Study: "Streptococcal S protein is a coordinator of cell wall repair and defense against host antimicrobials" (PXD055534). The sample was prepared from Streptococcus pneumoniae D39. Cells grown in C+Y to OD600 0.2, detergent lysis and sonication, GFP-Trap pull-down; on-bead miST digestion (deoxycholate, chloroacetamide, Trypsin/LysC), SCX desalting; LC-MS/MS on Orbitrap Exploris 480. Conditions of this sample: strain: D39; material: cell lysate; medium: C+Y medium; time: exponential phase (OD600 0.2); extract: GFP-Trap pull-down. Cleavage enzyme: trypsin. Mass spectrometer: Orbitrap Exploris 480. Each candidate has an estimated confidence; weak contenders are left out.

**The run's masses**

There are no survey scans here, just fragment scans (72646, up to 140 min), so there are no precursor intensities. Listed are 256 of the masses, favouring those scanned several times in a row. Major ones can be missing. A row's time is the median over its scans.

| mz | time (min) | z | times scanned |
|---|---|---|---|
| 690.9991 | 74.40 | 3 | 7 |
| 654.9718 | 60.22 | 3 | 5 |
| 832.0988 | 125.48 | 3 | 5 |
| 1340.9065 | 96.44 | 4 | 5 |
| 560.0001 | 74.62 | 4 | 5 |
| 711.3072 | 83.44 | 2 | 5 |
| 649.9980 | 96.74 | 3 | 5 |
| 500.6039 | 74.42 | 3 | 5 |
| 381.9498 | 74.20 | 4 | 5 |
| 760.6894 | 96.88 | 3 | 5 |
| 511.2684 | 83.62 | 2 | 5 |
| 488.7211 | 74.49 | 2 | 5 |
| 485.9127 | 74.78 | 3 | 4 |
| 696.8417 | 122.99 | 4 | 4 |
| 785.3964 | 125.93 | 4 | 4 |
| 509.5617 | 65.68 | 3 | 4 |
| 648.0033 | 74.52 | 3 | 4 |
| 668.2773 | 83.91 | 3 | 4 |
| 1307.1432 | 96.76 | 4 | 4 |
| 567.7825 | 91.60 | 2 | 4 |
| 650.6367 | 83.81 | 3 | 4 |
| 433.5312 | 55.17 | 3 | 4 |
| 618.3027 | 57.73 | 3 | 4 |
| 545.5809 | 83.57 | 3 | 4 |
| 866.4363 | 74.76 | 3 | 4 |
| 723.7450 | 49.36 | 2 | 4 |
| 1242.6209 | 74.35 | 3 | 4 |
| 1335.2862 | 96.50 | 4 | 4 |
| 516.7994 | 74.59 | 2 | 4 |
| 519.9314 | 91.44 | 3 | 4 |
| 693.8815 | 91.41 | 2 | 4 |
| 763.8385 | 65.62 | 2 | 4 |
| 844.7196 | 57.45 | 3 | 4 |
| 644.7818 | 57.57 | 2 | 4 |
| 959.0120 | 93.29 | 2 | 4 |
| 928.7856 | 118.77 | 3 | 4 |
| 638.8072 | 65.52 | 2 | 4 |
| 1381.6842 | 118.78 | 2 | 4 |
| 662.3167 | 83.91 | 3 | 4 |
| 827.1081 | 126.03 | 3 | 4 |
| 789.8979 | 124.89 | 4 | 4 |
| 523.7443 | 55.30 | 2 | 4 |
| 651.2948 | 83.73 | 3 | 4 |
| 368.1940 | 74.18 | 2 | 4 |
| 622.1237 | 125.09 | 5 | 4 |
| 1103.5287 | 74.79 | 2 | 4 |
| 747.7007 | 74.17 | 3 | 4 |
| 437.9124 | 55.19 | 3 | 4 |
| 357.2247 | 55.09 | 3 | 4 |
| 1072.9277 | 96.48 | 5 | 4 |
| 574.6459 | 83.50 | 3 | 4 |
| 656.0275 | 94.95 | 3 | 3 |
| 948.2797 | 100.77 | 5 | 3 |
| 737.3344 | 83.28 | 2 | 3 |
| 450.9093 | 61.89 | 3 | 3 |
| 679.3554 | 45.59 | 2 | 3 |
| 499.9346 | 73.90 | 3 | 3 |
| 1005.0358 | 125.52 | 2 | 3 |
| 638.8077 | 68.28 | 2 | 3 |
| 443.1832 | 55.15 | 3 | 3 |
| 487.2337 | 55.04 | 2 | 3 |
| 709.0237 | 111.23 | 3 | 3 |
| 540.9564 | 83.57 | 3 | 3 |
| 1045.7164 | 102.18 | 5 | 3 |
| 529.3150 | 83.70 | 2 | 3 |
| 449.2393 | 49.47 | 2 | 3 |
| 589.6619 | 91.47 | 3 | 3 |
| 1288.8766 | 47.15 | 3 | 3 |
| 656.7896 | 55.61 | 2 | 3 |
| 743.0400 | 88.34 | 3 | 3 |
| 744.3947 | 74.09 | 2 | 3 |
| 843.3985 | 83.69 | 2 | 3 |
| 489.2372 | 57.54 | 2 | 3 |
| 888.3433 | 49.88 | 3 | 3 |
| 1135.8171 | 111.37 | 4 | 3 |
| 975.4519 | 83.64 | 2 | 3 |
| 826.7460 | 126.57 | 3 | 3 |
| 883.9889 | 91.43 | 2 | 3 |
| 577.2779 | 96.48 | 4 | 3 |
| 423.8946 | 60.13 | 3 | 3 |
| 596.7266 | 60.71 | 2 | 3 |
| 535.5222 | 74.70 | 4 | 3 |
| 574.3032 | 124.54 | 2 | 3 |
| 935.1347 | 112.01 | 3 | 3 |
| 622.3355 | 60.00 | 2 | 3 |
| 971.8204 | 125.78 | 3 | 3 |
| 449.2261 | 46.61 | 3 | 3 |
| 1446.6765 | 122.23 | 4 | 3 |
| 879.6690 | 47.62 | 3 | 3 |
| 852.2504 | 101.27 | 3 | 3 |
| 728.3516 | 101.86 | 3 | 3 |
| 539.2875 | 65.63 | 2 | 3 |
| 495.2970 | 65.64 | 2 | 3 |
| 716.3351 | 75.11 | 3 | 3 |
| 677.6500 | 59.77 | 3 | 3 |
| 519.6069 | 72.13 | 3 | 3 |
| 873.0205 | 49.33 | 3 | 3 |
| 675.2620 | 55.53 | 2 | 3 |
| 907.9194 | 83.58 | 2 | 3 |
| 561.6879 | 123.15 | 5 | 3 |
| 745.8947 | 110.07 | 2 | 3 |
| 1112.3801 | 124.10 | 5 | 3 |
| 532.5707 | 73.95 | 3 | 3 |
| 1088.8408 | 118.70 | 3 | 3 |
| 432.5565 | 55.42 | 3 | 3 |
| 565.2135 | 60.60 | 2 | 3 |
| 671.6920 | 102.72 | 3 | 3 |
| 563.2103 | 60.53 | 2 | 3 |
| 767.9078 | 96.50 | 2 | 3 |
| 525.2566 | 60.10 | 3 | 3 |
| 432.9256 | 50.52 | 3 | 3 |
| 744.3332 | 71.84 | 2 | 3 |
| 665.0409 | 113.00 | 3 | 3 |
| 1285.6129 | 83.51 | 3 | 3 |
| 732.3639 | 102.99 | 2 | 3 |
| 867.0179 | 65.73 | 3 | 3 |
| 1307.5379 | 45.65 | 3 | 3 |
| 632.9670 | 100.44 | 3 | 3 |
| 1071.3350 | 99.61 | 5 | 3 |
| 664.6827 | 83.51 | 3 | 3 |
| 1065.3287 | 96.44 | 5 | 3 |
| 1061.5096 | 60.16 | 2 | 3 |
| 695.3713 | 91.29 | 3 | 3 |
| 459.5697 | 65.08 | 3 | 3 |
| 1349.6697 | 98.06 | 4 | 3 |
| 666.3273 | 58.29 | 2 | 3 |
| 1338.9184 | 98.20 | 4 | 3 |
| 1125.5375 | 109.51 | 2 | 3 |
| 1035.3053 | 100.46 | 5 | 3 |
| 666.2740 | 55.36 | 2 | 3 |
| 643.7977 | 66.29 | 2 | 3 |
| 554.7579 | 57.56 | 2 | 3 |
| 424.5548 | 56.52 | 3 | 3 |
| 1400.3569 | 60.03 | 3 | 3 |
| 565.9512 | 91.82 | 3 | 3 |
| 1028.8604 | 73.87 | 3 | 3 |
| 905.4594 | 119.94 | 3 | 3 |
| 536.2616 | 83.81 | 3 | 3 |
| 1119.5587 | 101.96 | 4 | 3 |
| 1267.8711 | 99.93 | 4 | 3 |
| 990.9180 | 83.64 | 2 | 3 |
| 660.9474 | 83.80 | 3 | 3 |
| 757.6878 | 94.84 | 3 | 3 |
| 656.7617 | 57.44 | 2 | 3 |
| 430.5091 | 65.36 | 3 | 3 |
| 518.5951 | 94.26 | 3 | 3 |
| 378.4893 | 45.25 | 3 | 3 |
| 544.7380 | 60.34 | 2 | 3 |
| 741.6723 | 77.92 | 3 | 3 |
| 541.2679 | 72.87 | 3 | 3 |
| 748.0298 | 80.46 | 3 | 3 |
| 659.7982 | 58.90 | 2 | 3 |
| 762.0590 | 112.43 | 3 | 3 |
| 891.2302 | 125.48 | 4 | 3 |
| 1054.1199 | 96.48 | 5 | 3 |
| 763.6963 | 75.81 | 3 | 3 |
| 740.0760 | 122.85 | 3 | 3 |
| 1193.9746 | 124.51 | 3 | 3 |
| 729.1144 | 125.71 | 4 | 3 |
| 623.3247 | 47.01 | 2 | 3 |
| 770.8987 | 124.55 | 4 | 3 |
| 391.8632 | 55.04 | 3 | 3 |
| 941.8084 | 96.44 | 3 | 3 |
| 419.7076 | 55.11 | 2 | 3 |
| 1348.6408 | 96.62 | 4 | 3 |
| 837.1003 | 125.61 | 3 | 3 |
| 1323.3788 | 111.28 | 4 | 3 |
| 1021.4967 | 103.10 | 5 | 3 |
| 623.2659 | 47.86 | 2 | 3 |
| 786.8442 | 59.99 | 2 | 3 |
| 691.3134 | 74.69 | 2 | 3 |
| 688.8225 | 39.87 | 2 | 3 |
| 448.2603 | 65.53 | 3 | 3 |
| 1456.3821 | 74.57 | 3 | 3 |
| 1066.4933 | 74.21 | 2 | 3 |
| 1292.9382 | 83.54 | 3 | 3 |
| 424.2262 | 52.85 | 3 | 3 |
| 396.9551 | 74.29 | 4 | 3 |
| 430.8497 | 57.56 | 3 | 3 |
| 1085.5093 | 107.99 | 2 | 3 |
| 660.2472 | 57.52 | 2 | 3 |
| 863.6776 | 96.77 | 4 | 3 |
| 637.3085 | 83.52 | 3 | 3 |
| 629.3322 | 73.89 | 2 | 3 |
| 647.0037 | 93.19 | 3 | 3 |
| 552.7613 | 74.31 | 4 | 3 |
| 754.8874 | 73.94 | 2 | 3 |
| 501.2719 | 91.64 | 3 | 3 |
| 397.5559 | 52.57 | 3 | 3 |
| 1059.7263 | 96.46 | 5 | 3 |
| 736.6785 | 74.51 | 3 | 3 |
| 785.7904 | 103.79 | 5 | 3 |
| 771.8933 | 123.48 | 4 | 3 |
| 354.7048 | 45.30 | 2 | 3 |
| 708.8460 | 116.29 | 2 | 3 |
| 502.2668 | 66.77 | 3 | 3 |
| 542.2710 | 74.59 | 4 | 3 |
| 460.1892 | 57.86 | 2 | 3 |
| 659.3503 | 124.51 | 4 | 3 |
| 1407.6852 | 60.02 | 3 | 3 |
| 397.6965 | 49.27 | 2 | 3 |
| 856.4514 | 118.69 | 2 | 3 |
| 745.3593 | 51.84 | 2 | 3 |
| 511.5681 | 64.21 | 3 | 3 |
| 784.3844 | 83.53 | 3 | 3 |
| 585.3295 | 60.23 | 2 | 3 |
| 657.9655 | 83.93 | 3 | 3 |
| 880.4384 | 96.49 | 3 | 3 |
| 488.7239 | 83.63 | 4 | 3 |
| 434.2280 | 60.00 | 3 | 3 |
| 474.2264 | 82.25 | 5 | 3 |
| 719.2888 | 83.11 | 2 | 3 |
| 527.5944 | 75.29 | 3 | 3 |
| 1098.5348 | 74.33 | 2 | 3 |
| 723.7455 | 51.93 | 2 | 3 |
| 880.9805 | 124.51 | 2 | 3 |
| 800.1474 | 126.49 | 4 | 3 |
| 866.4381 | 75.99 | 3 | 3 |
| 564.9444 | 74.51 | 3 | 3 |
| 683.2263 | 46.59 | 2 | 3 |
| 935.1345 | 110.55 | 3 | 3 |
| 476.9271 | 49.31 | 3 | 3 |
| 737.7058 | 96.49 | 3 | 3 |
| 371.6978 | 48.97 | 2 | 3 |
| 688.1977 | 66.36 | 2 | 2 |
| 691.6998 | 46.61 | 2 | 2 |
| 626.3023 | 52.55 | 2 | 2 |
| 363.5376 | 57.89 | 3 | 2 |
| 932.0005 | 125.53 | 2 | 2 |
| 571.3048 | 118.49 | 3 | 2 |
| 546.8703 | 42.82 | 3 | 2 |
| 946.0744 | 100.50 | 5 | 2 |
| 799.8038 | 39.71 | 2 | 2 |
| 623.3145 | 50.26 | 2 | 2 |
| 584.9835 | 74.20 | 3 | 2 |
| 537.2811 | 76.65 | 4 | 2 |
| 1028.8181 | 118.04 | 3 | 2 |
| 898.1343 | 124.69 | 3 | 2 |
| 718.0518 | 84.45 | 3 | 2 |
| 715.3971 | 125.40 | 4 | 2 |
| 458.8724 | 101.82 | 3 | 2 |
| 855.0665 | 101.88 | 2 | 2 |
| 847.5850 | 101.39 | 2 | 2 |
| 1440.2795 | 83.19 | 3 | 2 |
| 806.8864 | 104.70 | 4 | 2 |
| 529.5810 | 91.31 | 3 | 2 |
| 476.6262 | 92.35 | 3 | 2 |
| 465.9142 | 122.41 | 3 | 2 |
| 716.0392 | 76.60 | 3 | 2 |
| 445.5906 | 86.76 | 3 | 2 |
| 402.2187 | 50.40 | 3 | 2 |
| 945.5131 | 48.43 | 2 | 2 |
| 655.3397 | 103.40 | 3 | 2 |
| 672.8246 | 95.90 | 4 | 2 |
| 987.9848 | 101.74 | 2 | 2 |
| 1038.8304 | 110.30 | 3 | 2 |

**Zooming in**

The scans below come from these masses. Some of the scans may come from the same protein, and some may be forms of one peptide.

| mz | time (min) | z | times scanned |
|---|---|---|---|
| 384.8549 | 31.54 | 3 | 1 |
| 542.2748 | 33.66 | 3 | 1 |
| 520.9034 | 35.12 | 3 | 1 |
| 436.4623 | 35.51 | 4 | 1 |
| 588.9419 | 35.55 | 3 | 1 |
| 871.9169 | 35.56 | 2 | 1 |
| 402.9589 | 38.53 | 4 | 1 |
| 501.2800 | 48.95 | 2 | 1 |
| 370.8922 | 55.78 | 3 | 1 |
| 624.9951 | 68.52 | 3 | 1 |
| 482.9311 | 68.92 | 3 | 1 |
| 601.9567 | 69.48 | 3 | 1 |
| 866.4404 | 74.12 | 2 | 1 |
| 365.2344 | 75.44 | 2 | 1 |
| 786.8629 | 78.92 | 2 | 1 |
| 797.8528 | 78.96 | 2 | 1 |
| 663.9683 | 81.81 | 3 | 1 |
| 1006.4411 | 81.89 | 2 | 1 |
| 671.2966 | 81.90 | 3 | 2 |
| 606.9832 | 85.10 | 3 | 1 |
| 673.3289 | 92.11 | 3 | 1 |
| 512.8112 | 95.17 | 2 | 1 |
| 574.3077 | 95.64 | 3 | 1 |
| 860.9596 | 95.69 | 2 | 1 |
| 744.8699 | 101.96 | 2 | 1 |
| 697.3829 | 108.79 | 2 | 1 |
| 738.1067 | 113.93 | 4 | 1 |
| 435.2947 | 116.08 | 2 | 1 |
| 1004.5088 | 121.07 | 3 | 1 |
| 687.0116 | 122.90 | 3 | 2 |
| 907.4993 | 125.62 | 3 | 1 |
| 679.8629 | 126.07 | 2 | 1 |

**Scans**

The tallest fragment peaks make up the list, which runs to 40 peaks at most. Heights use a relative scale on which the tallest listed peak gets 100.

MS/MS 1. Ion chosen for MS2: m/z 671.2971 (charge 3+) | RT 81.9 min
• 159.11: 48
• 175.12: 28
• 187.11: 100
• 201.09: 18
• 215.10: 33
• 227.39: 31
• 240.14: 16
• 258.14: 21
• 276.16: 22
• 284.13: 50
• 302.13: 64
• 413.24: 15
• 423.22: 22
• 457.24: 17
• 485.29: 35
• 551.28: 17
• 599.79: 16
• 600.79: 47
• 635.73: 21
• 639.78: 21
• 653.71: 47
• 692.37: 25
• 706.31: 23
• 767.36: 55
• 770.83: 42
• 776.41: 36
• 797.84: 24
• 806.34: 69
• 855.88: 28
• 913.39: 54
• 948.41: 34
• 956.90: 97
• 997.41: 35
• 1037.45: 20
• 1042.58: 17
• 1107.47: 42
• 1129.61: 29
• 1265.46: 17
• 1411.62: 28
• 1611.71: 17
ID: VSDVAESTGEFTSEQFEK + a sodium ion in place of a proton (+21.982 Da) (site open) (90%)
From: Stress response regulator gls24 homolog (SPD_1590, A0A0H2ZNN3)
Peaks accounted for:
ion	m/z
y2	276.16
y3	423.22
y4	551.28
y6	767.36
y12	1411.62
y12++	706.31
y13++	770.83
y14++	806.34
y15++	855.88
y16++	913.39
y17++	956.90
b2	187.11
b3	302.13
b10	997.41
y2-H2O	258.14
y14-NH3++	797.84
y17-NH3++	948.41
b3-H2O	284.13
a2	159.11
int AE	201.09
int DV	215.10

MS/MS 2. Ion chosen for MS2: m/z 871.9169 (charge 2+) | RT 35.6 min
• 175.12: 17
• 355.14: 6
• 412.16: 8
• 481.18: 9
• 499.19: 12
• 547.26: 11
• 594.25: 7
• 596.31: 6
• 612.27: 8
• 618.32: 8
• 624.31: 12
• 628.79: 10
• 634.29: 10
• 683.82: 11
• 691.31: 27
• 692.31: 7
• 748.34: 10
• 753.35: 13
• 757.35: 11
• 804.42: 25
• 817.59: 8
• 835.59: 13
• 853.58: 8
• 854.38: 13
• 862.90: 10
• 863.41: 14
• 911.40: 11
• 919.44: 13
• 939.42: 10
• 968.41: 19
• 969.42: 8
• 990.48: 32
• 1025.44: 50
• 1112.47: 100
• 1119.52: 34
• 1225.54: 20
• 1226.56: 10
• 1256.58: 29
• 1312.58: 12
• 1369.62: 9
ID: TKEQHEADSVSLQDR (99%)
From: Stress response regulator gls24 homolog (SPD_1590, A0A0H2ZNN3)
Peaks accounted for:
ion	m/z
y1	175.12
y5	618.32
y7	804.42
y8	919.44
y9	990.48
y10	1119.52
y11	1256.58
y11++	628.79
y13++	757.35
b5	624.31
b6	753.35
b8	939.42
y12-H2O++	683.82
y13-H2O++	748.34
a5	596.31
p-H2O++	862.90
p-NH3++	863.41
Probable co-eluting peptide: GGSGGGGSISGGGYGSGGGSGGR/2 at m/z 871.38, with y8 634.29, y9 691.31, y10 854.38, y11 911.40, y13 1025.44, y14 1112.47, y16 1312.58

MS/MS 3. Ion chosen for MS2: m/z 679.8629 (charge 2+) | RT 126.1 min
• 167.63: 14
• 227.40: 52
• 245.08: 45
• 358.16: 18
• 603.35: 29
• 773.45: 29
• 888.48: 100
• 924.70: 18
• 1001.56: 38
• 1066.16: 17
ID: EDIIDAVVESLR (90%)
From: Transcription termination/antitermination protein NusA (nusA, A0A0H2ZL13)
Peaks accounted for:
ion	m/z
y5	603.35
y7	773.45
y8	888.48
y9	1001.56
b2	245.08
b3	358.16

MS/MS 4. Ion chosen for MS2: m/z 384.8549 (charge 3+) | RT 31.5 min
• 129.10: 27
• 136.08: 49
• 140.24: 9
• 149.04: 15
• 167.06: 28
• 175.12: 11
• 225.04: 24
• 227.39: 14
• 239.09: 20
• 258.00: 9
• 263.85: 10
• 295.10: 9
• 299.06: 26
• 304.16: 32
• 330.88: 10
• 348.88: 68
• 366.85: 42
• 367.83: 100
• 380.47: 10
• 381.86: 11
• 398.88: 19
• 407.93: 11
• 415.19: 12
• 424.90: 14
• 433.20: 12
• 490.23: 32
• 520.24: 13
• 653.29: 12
ID: LKEEYGEER (99%)
From: 16S rRNA (cytosine(967)-C(5))-methyltransferase (sun, A0A0H2ZQW9)
Peaks accounted for:
ion	m/z
y1	175.12
y2	304.16
y3	433.20
y4	490.23
y5	653.29
y8++	520.24
y3-H2O	415.19
Y immonium	136.08

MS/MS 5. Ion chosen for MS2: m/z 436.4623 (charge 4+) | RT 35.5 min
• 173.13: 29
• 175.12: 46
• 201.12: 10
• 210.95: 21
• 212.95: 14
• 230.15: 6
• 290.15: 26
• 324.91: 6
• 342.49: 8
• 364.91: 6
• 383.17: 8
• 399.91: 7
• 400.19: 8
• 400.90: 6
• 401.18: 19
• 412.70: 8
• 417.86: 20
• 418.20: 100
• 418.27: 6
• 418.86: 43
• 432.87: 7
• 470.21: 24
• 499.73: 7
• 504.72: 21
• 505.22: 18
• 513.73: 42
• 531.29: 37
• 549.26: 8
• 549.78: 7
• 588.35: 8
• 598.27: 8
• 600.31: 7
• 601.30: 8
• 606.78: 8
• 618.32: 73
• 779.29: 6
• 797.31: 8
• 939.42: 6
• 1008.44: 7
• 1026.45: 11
Same neutral mass as scan 2, in a different charge state and at about the same time. Shared peaks include that scan's b8, y1 and y5.
ID: TKEQHEADSVSLQDR (99%)
From: Stress response regulator gls24 homolog (SPD_1590, A0A0H2ZNN3)
Peaks accounted for:
ion	m/z
y1	175.12
y2	290.15
y3	418.20
y4	531.29
y5	618.32
b2	230.15
b7++	412.70
b8	939.42
b8++	470.21
b9	1026.45
b9++	513.73
b11++	606.78
y3-H2O	400.19
y3-NH3	401.18
y5-H2O	600.31
b9-H2O	1008.44
b9-H2O++	504.72
b9-NH3++	505.22
int SL-CO	173.13
int SL	201.12

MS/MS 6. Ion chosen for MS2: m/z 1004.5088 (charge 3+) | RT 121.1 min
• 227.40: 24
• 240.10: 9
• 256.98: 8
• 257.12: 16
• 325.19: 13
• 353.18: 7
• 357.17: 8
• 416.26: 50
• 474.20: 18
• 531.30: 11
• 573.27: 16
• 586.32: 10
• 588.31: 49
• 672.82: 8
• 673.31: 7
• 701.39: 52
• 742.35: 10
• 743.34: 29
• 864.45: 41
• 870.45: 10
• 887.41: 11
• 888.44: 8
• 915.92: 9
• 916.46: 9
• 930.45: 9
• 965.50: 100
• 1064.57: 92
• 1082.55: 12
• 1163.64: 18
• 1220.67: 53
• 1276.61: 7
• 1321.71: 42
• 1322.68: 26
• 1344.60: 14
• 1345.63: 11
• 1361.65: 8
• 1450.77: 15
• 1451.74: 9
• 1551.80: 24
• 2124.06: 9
ID: QQIENFKPNFDVTETGVVTYIGDGIAR (99%)
From: ATP synthase subunit alpha (atpA, Q04HT7)
Peaks accounted for:
ion	m/z
y4	416.26
y5	531.30
y6	588.31
y7	701.39
y8	864.45
y9	965.50
y10	1064.57
y11	1163.64
y12	1220.67
y13	1321.71
y14	1450.77
y15	1551.80
y20	2124.06
b2	257.12
b7	888.44
b11	1361.65
b2-NH3	240.10
b3-NH3	353.18
b6-H2O	742.35
b6-NH3	743.34
b7-H2O	870.45
b11-NH3	1344.60
b11-NH3++	672.82
b15-H2O++	887.41
b16-H2O++	915.92
int PNFD	474.20
int PNFDV	573.27

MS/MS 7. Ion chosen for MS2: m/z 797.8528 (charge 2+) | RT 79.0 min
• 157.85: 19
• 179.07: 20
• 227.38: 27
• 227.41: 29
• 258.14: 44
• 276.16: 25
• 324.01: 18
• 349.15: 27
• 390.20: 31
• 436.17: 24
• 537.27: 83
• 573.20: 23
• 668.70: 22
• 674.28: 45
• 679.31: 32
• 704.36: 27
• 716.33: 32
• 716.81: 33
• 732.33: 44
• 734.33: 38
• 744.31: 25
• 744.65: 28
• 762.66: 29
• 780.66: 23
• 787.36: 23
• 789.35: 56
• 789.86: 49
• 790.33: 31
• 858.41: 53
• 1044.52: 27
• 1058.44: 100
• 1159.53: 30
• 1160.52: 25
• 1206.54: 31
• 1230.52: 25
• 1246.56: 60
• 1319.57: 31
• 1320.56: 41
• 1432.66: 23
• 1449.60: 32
ID: YGQSDSVAIDFNEK + a sodium ion in place of a proton (+21.982 Da) (site open) (90%)
From: Transcription termination/antitermination protein NusA (nusA, A0A0H2ZL13)
Peaks accounted for:
ion	m/z
y2	276.16
y3	390.20
y4	537.27
y5	674.28
y6	787.36
y7	858.41
y9	1044.52
y10	1159.53
y11	1246.56
y13++	716.33
b3	349.15
b10	1058.44
b12	1319.57
y2-H2O	258.14
y12-NH3++	679.31
b8-H2O	790.33
p-NH3++	789.35

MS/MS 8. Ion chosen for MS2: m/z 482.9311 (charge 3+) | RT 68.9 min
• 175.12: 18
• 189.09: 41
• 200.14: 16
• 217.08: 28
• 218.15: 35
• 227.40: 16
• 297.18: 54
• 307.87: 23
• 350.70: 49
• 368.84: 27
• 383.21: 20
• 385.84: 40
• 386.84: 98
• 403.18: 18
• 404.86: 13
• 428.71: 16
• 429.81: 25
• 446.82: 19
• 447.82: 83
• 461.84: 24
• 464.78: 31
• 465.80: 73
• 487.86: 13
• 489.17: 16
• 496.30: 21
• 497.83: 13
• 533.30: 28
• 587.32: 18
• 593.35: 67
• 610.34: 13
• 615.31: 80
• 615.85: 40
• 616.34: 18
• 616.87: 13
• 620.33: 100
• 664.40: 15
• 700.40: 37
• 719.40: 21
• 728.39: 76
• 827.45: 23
ID: SEIREIVSSEVAK (99%)
From: Stress response regulator gls24 homolog (SPD_1590, A0A0H2ZNN3)
Peaks accounted for:
ion	m/z
y2	218.15
y5	533.30
y6	620.33
y7	719.40
y11++	615.85
b2	217.08
b5	615.31
b6	728.39
b7	827.45
y2-H2O	200.14
a2	189.09
a5	587.32
a6	700.40
int VSSE	403.18

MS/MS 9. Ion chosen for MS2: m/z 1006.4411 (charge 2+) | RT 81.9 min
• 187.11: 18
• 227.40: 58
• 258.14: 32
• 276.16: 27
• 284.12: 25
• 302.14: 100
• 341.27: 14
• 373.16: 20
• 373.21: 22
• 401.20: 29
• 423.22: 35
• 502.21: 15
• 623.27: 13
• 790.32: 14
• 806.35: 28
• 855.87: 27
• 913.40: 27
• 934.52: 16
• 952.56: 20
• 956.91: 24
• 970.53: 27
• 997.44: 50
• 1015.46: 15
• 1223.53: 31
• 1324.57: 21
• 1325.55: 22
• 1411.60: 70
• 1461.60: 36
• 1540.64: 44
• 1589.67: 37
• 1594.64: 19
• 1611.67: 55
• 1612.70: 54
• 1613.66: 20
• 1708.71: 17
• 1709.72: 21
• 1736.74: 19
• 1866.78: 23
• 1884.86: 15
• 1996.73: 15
The same neutral mass as scan 1, in a different charge state and at about the same time. Recurring here: scan 1's b3, y2, y3, y12, y14++, y15++, y16++ and y17++.
ID: VSDVAESTGEFTSEQFEK, carrying a sodium ion in place of a proton (+21.982 Da) at an undetermined site (90%)
From: Stress response regulator gls24 homolog (SPD_1590, A0A0H2ZNN3)
Peaks accounted for:
ion	m/z
y2	276.16
y3	423.22
y8	1015.46
y10	1223.53
y11	1324.57
y12	1411.60
y13	1540.64
y14	1611.67
y14++	806.35
y15++	855.87
y16++	913.40
y17++	956.91
b2	187.11
b3	302.14
b4	401.20
b14	1461.60
b15	1589.67
b16	1736.74
y2-H2O	258.14
y14-NH3	1594.64
b3-H2O	284.12
p-H2O++	997.44

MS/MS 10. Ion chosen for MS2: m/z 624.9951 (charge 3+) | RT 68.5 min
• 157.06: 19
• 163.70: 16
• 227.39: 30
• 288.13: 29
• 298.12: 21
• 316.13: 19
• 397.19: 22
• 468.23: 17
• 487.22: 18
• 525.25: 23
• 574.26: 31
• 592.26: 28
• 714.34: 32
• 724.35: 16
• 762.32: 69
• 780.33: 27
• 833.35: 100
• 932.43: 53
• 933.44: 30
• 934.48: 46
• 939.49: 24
ID: AEERVEPKPIDLGEYK (60%); none of these (40%)
From: FeS assembly protein SufB (sufB, A0A0H2ZM29), if the peptide is right
Peaks accounted for:
ion	m/z
y6	724.35
y8	934.48
b6	714.34
b8	939.49
b4-H2O	468.23

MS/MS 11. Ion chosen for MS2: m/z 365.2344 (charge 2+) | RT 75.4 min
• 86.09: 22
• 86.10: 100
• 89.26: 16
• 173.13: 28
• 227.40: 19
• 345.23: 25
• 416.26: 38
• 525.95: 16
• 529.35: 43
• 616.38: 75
ID: LSLAIGR (99%)
From: Transcription termination/antitermination protein NusA (nusA, A0A0H2ZL13)
Peaks accounted for:
ion	m/z
y3	345.23
y4	416.26
y5	529.35
y6	616.38
a2	173.13
L/I immonium	86.10

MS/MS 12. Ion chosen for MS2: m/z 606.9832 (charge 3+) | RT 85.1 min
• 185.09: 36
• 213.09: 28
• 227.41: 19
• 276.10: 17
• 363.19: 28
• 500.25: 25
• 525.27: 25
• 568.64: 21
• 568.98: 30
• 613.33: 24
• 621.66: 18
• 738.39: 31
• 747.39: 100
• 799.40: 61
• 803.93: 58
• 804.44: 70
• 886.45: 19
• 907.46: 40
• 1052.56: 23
ID: DPLGRPVDGLGEIHTDK (90%)
From: ATP synthase subunit alpha (atpA, Q04HT7)
Peaks accounted for:
ion	m/z
y3	363.19
y4	500.25
y5	613.33
y7	799.40
y14++	747.39
y15++	803.93
y16+++	568.64
b2	213.09
b9	907.46
y14-H2O++	738.39
a2	185.09
y16+++ 13C	568.98
y15++ 13C	804.44

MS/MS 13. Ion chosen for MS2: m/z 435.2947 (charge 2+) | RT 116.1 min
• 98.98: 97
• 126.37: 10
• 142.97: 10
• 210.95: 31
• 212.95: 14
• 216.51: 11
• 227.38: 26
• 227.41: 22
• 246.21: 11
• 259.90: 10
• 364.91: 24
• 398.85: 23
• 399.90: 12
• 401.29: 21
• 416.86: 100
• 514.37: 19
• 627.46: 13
ID: ELLLLLR (80%); none of these (20%)
From: ATP synthase subunit alpha (atpA, Q04HT7), if the peptide is right
Peaks accounted for:
ion	m/z
y3	401.29
y4	514.37
y5	627.46

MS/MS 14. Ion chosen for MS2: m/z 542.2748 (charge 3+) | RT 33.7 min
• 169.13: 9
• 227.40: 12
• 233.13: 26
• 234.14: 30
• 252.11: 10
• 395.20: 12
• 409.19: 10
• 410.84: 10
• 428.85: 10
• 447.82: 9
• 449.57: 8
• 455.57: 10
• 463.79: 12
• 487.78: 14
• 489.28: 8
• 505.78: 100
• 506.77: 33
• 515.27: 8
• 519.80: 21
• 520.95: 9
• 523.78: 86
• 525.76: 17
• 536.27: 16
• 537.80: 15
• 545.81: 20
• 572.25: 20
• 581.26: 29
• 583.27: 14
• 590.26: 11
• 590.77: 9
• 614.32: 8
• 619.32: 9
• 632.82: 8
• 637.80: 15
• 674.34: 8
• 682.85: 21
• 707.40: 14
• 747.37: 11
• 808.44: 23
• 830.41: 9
ID: M[+15.9949]IHNAPHTSSSIVSK (99%)
From: FeS assembly protein SufB (sufB, A0A0H2ZM29)
Peaks accounted for:
ion	m/z
y2	234.14
y7	707.40
y8	808.44
y12++	614.32
y13++	682.85
y13+++	455.57
b5	583.27
b7++	409.19
b11++	590.26
y13-NH3++	674.34
b11-H2O++	581.26
b12-H2O++	637.80
a2	233.13
p-CH4SO+++	520.95
p-H2O+++	536.27

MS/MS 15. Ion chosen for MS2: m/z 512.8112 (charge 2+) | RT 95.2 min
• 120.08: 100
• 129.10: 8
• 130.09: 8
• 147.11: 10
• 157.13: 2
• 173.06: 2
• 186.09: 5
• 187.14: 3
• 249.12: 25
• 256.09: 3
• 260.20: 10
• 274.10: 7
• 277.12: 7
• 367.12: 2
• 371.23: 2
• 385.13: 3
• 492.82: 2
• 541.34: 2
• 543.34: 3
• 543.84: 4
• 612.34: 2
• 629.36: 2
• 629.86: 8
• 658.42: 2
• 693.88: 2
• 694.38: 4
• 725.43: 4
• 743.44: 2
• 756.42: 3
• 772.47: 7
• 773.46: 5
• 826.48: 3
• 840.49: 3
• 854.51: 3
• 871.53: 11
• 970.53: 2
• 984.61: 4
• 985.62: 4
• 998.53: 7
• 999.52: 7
ID: AIDALVPIGR (40%); none of these (60%)
From: ATP synthase subunit alpha (atpA, Q04HT7), if the peptide is right
Peaks accounted for:
ion	m/z
y5	541.34
y8	840.49
a2	157.13
Probable co-eluting peptide: FEGDTLVNRIELK/3 at m/z 511.95, with y1 147.11, y2 260.20, b2 277.12, y5 658.42, y6 772.47, y7 871.53, y8 984.61

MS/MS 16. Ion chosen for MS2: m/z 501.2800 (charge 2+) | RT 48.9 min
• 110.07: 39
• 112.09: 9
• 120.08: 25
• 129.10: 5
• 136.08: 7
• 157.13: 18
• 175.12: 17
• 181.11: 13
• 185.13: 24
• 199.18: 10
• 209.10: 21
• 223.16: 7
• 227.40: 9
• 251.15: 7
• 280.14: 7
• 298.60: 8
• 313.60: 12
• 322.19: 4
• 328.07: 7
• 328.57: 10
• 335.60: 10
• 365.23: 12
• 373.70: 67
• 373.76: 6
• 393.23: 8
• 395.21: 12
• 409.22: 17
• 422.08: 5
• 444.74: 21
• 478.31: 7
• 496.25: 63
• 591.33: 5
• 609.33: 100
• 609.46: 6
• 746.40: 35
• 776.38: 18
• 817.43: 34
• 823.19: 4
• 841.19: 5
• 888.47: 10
ID: LAAHLTGYR (99%)
From: Transcription termination/antitermination protein NusA (nusA, A0A0H2ZL13)
Peaks accounted for:
ion	m/z
y1	175.12
y3	395.21
y4	496.25
y5	609.33
y6	746.40
y6++	373.70
y7	817.43
y7++	409.22
y8	888.47
y8++	444.74
b2	185.13
b4	393.23
a2	157.13
a4	365.23
int AH-CO	181.11
int AH	209.10
int HL-CO	223.16
int HL	251.15
int AAH	280.14
int AHL	322.19
H immonium	110.07
R-NH3 immonium	112.09
Y immonium	136.08

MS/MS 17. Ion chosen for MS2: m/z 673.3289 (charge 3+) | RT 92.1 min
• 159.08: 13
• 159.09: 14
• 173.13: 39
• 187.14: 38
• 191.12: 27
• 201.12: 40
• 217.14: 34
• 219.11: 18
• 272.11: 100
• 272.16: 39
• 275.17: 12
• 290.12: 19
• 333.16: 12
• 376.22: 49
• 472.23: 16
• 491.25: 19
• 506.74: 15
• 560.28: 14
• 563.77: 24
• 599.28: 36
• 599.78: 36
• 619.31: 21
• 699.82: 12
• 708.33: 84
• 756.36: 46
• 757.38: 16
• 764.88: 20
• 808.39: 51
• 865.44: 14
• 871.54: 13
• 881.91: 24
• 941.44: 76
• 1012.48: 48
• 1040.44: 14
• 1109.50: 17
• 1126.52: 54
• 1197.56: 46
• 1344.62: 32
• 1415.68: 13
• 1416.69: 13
ID: GTMLSIAFANAGQHQDTGAK (99%)
From: FeS assembly protein SufB (sufB, A0A0H2ZM29)
Peaks accounted for:
ion	m/z
y3	275.17
y4	376.22
y5	491.25
y6	619.31
y7	756.36
y9	941.44
y10	1012.48
y10++	506.74
y11	1126.52
y11++	563.77
y12	1197.56
y12++	599.28
y13	1344.62
y14	1415.68
y14++	708.33
y15++	764.88
y16++	808.39
b2	159.08
b3	290.12
y2-NH3	201.12
y11-NH3	1109.50
y14-NH3++	699.82
b3-H2O	272.11
b5-H2O	472.23
int AF-CO	191.12
int AF	219.11
int SIA	272.16
int FAN	333.16
y12++ 13C	599.78
y14 13C	1416.69

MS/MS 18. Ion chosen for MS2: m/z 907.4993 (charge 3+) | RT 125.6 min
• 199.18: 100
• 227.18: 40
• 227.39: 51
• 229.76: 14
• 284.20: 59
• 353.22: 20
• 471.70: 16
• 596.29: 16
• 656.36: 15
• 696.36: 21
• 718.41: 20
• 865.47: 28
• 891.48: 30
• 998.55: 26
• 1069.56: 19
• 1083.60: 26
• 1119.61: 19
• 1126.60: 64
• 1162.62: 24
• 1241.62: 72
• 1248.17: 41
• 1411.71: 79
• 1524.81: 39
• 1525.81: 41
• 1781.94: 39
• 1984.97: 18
ID: IIGLSLENVSGLLGIDGGFFSNLKEK (90%)
From: Stress response regulator gls24 homolog (SPD_1590, A0A0H2ZNN3)
Peaks accounted for:
ion	m/z
y6	718.41
y7	865.47
y9	1069.56
y10	1126.60
y11	1241.62
y13	1411.71
y14	1524.81
y17	1781.94
y17++	891.48
y22++	1162.62
b2	227.18
b3	284.20
b11	1083.60
a2	199.18
y14 13C	1525.81

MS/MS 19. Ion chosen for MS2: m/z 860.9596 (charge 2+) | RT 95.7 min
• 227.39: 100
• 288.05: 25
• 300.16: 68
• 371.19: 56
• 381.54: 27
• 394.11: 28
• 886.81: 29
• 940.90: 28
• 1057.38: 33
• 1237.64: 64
ID: DALAINSAYELGDKIK (60%); none of these (40%)
From: Transcription termination/antitermination protein NusA (nusA, A0A0H2ZL13), if the peptide is right
Peaks accounted for:
ion	m/z
y11	1237.64
b3	300.16
b4	371.19

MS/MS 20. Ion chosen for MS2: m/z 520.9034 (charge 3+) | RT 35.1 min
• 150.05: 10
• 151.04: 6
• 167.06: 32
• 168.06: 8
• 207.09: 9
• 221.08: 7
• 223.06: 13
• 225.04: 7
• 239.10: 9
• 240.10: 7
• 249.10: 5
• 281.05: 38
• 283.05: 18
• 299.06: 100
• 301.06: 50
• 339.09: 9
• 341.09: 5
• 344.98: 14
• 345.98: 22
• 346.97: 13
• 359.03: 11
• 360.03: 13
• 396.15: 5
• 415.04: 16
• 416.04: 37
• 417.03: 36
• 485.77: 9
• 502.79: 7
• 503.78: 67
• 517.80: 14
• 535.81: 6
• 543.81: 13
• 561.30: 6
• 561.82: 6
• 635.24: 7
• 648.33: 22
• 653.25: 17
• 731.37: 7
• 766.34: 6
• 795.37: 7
ID: EHEQEIM[+15.9949]SGTVER (90%)
From: Transcription termination/antitermination protein NusA (nusA, A0A0H2ZL13)
Peaks accounted for:
ion	m/z
y5	561.30
y6	648.33
y7	795.37
b3	396.15
b5	653.25
b6	766.34
y7-CH4SO	731.37
b2-H2O	249.10
b5-H2O	635.24

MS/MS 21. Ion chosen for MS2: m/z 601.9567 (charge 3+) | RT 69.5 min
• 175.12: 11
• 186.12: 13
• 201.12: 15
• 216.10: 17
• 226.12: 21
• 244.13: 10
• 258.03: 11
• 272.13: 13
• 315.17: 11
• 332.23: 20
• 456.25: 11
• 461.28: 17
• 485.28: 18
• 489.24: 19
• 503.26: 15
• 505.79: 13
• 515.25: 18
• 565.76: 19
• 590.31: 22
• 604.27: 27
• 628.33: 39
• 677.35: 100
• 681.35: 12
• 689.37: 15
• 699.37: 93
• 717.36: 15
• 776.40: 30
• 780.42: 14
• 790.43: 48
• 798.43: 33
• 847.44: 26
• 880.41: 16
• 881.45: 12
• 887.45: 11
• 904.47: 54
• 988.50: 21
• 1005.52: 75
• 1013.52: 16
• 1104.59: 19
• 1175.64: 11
ID: TTM[+15.9949]KYPSVYLDGEGAR (90%)
From: FeS assembly protein SufB (sufB, A0A0H2ZM29)
Peaks accounted for:
ion	m/z
y1	175.12
y5	489.24
y6	604.27
y7	717.36
y8	880.41

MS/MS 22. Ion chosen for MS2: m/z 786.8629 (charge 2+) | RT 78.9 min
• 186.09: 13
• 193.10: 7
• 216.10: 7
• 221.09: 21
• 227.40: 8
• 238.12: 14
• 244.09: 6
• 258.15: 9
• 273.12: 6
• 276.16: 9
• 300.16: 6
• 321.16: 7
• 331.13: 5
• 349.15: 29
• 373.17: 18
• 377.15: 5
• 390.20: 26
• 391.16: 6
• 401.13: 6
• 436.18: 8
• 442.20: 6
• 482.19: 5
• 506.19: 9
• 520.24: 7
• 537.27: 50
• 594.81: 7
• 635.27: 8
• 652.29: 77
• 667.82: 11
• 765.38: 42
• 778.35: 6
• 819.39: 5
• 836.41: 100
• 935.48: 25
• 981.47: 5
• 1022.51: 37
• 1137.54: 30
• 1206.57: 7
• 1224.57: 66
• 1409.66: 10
Against scan 7, this peptide measures about 21.98 Da lighter. The peaks in common include that scan's b3, y2, y3 and y4. Shifted by that mass: that scan's y5 to 652.29, y6 to 765.38, y7 to 836.41, y9 to 1022.51, y10 to 1137.54.
ID: YGQSDSVAIDFNEK (99%)
From: Transcription termination/antitermination protein NusA (nusA, A0A0H2ZL13)
Peaks accounted for:
ion	m/z
y2	276.16
y3	390.20
y4	537.27
y5	652.29
y6	765.38
y7	836.41
y8	935.48
y9	1022.51
y10	1137.54
y11	1224.57
y13	1409.66
b2	221.09
b3	349.15
b4	436.18
y2-H2O	258.15
y3-NH3	373.17
y4-NH3	520.24
y5-NH3	635.27
y7-NH3	819.39
y11-H2O	1206.57
y12-H2O++	667.82
a2	193.10
a3	321.16
p-NH3++	778.35
int GQ	186.09
int QS	216.10
int NE	244.09
int GQS	273.12
int AID	300.16
int QSD	331.13
int DFN	377.15
int FNE	391.16
int DFNE	506.19

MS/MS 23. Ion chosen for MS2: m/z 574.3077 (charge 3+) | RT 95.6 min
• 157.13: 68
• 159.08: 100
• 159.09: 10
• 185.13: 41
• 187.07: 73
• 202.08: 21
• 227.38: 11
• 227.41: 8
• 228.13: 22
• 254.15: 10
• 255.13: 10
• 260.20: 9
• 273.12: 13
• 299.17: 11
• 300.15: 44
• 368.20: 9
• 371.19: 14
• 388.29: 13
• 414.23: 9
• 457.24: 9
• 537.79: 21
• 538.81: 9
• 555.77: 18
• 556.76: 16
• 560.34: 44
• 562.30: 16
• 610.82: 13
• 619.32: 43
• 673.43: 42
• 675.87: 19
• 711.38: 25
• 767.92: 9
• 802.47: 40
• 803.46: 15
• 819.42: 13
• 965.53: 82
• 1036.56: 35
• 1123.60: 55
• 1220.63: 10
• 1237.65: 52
ID: DALAINSAYELGDKIK (99%)
From: Transcription termination/antitermination protein NusA (nusA, A0A0H2ZL13)
Peaks accounted for:
ion	m/z
y2	260.20
y3	388.29
y5	560.34
y6	673.43
y7	802.47
y8	965.53
y9	1036.56
y10	1123.60
y10++	562.30
y11	1237.65
y11++	619.32
y12++	675.87
y13++	711.38
b2	187.07
b3	300.15
b4	371.19
y11-NH3	1220.63
y11-NH3++	610.82
a2	159.08
int AL-CO	157.13
int AL	185.13
int NS	202.08
int IN	228.13
int NSA	273.12
int AIN	299.17
int LGDK	414.23

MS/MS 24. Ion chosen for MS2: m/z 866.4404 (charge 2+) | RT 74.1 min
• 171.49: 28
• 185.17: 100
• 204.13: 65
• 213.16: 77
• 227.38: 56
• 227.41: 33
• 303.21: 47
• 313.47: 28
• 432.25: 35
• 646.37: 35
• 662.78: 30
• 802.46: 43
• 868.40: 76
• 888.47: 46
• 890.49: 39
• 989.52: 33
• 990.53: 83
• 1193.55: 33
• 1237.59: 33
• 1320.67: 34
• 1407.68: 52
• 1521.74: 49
ID: IVNSDDVTSGVNVEVGK (90%)
From: Stress response regulator gls24 homolog (SPD_1590, A0A0H2ZNN3)
Peaks accounted for:
ion	m/z
y2	204.13
y3	303.21
y4	432.25
y9	888.47
y10	989.52
b2	213.16
a2	185.17

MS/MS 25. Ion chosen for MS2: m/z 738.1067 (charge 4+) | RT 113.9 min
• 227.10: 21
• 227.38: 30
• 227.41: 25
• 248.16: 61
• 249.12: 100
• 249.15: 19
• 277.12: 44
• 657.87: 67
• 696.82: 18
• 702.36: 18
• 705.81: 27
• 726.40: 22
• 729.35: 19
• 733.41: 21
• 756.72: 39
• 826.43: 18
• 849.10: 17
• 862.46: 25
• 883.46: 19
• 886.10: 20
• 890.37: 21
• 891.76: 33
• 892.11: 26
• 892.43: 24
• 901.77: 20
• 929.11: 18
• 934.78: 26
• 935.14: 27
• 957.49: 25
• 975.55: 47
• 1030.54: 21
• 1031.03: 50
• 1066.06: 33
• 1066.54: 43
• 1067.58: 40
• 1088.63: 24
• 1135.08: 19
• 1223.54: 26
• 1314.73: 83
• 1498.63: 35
ID: FEEEFHAFFDAQHPEILETIRDTK (99%)
From: ATP synthase subunit alpha (atpA, Q04HT7)
Peaks accounted for:
ion	m/z
y2	248.16
y6	733.41
y7	862.46
y8	975.55
y9	1088.63
y11	1314.73
y11++	657.87
y12++	726.40
y15++	883.46
y19+++	756.72
y23+++	934.78
b2	277.12
b7	890.37
b12	1498.63
a2	249.12
int PE	227.10

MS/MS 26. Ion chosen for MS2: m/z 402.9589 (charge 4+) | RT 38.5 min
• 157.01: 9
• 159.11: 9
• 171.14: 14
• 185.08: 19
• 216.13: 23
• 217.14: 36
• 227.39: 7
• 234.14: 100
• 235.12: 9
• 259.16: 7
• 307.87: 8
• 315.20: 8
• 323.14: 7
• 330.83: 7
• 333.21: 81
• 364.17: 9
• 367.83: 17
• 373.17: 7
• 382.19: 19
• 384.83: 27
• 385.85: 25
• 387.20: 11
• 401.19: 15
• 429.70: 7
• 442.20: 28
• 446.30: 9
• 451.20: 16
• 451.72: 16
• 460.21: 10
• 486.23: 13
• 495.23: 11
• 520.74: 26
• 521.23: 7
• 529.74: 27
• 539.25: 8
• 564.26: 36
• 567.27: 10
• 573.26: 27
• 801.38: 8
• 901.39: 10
Compared with scan 14, this peptide measures about 16.00 Da lighter. Shared peaks include that scan's y2. Moved by the same mass, divided by the ion's charge: that scan's b5 to 567.27, b7++ to 401.19.
ID: MIHNAPHTSSSIVSK (99%)
From: FeS assembly protein SufB (sufB, A0A0H2ZM29)
Peaks accounted for:
ion	m/z
y2	234.14
y3	333.21
y4	446.30
b3	382.19
b5	567.27
b7	801.38
b7++	401.19
b8++	451.72
b9++	495.23
y2-H2O	216.13
y3-H2O	315.20
b9-H2O++	486.23
b10-H2O++	529.74
b11-H2O++	573.26
a2	217.14
int PH	235.12

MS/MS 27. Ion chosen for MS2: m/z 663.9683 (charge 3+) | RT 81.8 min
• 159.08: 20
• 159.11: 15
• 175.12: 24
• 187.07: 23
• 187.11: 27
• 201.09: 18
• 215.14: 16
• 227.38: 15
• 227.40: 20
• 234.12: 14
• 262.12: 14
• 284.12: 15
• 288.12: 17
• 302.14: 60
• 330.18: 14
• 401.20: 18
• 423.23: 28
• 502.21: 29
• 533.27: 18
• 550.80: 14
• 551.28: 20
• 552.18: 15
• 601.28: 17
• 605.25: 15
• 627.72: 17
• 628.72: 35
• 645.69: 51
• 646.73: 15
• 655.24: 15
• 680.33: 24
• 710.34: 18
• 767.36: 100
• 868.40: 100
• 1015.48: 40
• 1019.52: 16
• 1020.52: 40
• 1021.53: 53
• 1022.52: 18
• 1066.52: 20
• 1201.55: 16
Against scan 9, this peptide measures about 21.98 Da lighter. The peaks in common include that scan's b2, b3, b4, y3 and y8. Shifted by that mass: scan 9's y10 to 1201.55.
ID: VSDVAESTGEFTSEQFEK (99%)
From: Stress response regulator gls24 homolog (SPD_1590, A0A0H2ZNN3)
Peaks accounted for:
ion	m/z
y3	423.23
y4	551.28
y5	680.33
y6	767.36
y7	868.40
y8	1015.48
y10	1201.55
b2	187.11
b3	302.14
b4	401.20
b6	601.28
y4-H2O	533.27
b3-H2O	284.12
a2	159.11
int TG	159.08
int GE	187.07
int AE	201.09
int AES	288.12

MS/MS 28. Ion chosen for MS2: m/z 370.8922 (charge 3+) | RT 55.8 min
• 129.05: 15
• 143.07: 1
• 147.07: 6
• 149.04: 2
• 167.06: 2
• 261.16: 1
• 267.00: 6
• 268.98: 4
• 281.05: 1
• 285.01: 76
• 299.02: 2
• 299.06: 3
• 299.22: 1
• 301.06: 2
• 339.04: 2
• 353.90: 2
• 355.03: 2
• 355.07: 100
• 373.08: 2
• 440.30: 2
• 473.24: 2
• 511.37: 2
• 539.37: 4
ID: RALVVVPDNK (90%)
From: Transcription termination/antitermination protein NusA (nusA, A0A0H2ZL13)
Peaks accounted for:
ion	m/z
y2	261.16
y4	473.24
b4	440.30
b5	539.37
a5	511.37

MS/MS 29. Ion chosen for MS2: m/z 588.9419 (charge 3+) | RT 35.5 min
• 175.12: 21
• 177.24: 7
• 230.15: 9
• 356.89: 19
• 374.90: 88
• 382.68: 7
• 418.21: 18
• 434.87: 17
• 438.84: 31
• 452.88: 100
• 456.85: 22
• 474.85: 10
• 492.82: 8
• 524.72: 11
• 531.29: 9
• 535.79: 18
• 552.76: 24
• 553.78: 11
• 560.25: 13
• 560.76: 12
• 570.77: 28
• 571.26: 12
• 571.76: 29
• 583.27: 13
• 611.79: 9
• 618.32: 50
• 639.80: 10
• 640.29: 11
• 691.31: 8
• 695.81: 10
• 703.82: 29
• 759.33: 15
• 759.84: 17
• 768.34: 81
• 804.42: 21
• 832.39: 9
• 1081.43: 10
Compared with scan 5, this peptide measures about 21.98 Da heavier. Shared peaks include that scan's b2, y1, y3, y4 and y5. Moved by the same mass, divided by the ion's charge: that scan's b9++ to 524.72.
ID: TKEQHEADSVSLQDR plus a sodium ion in place of a proton (+21.982 Da), site not determined (90%)
From: Stress response regulator gls24 homolog (SPD_1590, A0A0H2ZNN3)
Peaks accounted for:
ion	m/z
y1	175.12
y3	418.21
y4	531.29
y5	618.32
y7	804.42
y10++	571.26
y11++	639.80
y12++	703.82
y13++	768.34
y14++	832.39
b2	230.15
b9++	524.72
y13-H2O++	759.33
p-NH3+++	583.27
y11++ 13C	640.29
y13-H2O++ 13C	759.84

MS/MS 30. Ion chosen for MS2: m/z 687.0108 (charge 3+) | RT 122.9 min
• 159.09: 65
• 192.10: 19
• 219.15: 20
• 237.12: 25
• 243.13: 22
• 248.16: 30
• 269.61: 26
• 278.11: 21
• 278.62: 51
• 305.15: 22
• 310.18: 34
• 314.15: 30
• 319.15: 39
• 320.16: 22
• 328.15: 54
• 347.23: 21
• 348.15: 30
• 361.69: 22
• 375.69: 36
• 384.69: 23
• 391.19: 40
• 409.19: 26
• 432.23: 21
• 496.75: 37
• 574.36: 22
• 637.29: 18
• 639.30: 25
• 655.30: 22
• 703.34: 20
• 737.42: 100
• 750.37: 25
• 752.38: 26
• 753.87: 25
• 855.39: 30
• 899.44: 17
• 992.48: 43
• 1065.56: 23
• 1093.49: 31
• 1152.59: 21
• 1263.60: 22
ID: YTTIQNWSDNVYNLVTK (90%)
From: FeS assembly protein SufB (sufB, A0A0H2ZM29)
Peaks accounted for:
ion	m/z
y2	248.16
y3	347.23
y5	574.36
y6	737.42
y9	1065.56
y10	1152.59
b3-H2O	348.15
b6-H2O	703.34
a2	237.12
W immonium	159.09

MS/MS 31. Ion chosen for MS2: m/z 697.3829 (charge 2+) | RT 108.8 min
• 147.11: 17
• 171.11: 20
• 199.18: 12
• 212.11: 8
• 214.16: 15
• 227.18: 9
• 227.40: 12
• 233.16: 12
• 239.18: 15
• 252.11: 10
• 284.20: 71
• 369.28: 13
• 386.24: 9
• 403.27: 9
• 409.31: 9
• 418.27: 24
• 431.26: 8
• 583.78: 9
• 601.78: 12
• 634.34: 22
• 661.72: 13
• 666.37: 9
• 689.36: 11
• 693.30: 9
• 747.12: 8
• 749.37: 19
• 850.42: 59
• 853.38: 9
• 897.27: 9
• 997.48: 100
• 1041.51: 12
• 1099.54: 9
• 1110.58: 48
ID: LGIIFTDTDSALK (99%)
From: FeS assembly protein SufB (sufB, A0A0H2ZM29)
Peaks accounted for:
ion	m/z
y1	147.11
y4	418.27
y6	634.34
y7	749.37
y8	850.42
y9	997.48
y10	1110.58
b2	171.11
b3	284.20
int II-CO	199.18
int II	227.18

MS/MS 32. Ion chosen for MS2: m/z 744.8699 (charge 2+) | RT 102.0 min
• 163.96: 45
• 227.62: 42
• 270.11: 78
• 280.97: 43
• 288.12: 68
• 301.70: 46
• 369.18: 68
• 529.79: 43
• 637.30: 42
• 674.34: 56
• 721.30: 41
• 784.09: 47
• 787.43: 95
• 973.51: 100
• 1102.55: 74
ID: DATVEWIDGNLGAK (90%)
From: FeS assembly protein SufB (sufB, A0A0H2ZM29)
Peaks accounted for:
ion	m/z
y7	674.34
y8	787.43
y9	973.51
y10	1102.55
b3	288.12
b3-H2O	270.11
b4-H2O	369.18

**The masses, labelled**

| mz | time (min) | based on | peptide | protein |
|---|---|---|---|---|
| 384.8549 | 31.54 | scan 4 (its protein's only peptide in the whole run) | LKEEYGEER | sun (rests on one peptide) |
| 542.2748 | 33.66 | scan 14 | M[+15.9949]IHNAPHTSSSIVSK | sufB |
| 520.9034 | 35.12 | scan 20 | EHEQEIM[+15.9949]SGTVER | nusA |
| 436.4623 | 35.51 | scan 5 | TKEQHEADSVSLQDR | Stress response regulator gls24 homolog (A0A0H2ZNN3) |
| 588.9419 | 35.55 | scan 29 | TKEQHEADSVSLQDR, carrying a sodium ion in place of a proton (+21.982 Da) at an undetermined site | Stress response regulator gls24 homolog (A0A0H2ZNN3) |
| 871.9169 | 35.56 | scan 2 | TKEQHEADSVSLQDR | Stress response regulator gls24 homolog (A0A0H2ZNN3) |
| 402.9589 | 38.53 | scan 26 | MIHNAPHTSSSIVSK | sufB |
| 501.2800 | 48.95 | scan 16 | LAAHLTGYR | nusA |
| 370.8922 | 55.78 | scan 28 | RALVVVPDNK | nusA |
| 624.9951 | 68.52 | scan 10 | AEERVEPKPIDLGEYK (uncertain) | sufB, if the peptide is right |
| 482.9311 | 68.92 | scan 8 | SEIREIVSSEVAK | Stress response regulator gls24 homolog (A0A0H2ZNN3) |
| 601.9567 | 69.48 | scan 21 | TTM[+15.9949]KYPSVYLDGEGAR | sufB |
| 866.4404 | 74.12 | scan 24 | IVNSDDVTSGVNVEVGK | Stress response regulator gls24 homolog (A0A0H2ZNN3) |
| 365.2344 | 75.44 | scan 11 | LSLAIGR | nusA |
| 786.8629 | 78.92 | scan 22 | YGQSDSVAIDFNEK | nusA |
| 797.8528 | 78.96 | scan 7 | YGQSDSVAIDFNEK and a sodium ion in place of a proton (+21.982 Da), position not fixed by the fragments | nusA |
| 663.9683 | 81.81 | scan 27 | VSDVAESTGEFTSEQFEK | Stress response regulator gls24 homolog (A0A0H2ZNN3) |
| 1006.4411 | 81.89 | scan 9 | VSDVAESTGEFTSEQFEK + a sodium ion in place of a proton (+21.982 Da) (site open) | Stress response regulator gls24 homolog (A0A0H2ZNN3) |
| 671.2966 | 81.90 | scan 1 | VSDVAESTGEFTSEQFEK with a sodium ion in place of a proton (+21.982 Da); the site is not settled | Stress response regulator gls24 homolog (A0A0H2ZNN3) |
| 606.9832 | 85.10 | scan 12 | DPLGRPVDGLGEIHTDK | atpA |
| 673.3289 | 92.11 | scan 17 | GTMLSIAFANAGQHQDTGAK | sufB |
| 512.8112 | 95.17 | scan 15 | AIDALVPIGR (only a guess) | atpA, if the peptide is right |
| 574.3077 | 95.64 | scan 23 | DALAINSAYELGDKIK | nusA |
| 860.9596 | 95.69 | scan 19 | DALAINSAYELGDKIK (uncertain) | nusA, if the peptide is right |
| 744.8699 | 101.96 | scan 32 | DATVEWIDGNLGAK | sufB |
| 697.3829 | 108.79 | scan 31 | LGIIFTDTDSALK | sufB |
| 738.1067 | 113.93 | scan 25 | FEEEFHAFFDAQHPEILETIRDTK | atpA |
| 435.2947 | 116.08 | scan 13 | ELLLLLR (uncertain) | atpA, if the peptide is right |
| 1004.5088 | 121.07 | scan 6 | QQIENFKPNFDVTETGVVTYIGDGIAR | atpA |
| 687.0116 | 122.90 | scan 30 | YTTIQNWSDNVYNLVTK | sufB |
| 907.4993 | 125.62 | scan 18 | IIGLSLENVSGLLGIDGGFFSNLKEK | Stress response regulator gls24 homolog (A0A0H2ZNN3) |
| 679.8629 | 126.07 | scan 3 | EDIIDAVVESLR | nusA |

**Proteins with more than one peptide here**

- Scans 1, 2, 5, 8, 9, 18, 24, 27 and 29: 5 peptides of Stress response regulator gls24 homolog (SPD_1590, A0A0H2ZNN3). These scans cover residues 37-79, 101-113 and 131-163 of its 202 residues.
- Scans 3, 7, 11, 16, 20, 22, 23 and 28: 7 peptides of Transcription termination/antitermination protein NusA (nusA, A0A0H2ZL13). These scans cover residues 21-32, 39-52, 79-94, 132-144, 318-334 and 341-349 of its 378 residues. Scan 19 may belong here too.
- Scans 6, 12 and 25: 3 peptides of ATP synthase subunit alpha (atpA, Q04HT7). These scans cover residues 14-40, 109-125 and 456-479 of its 501 residues. Scans 13 and 15 may belong here too.
- Scans 14, 17, 21, 26, 30, 31 and 32: 6 peptides of FeS assembly protein SufB (sufB, A0A0H2ZM29). These scans cover residues 144-156, 263-279 and 286-350 of its 470 residues. Scan 10 may belong here too.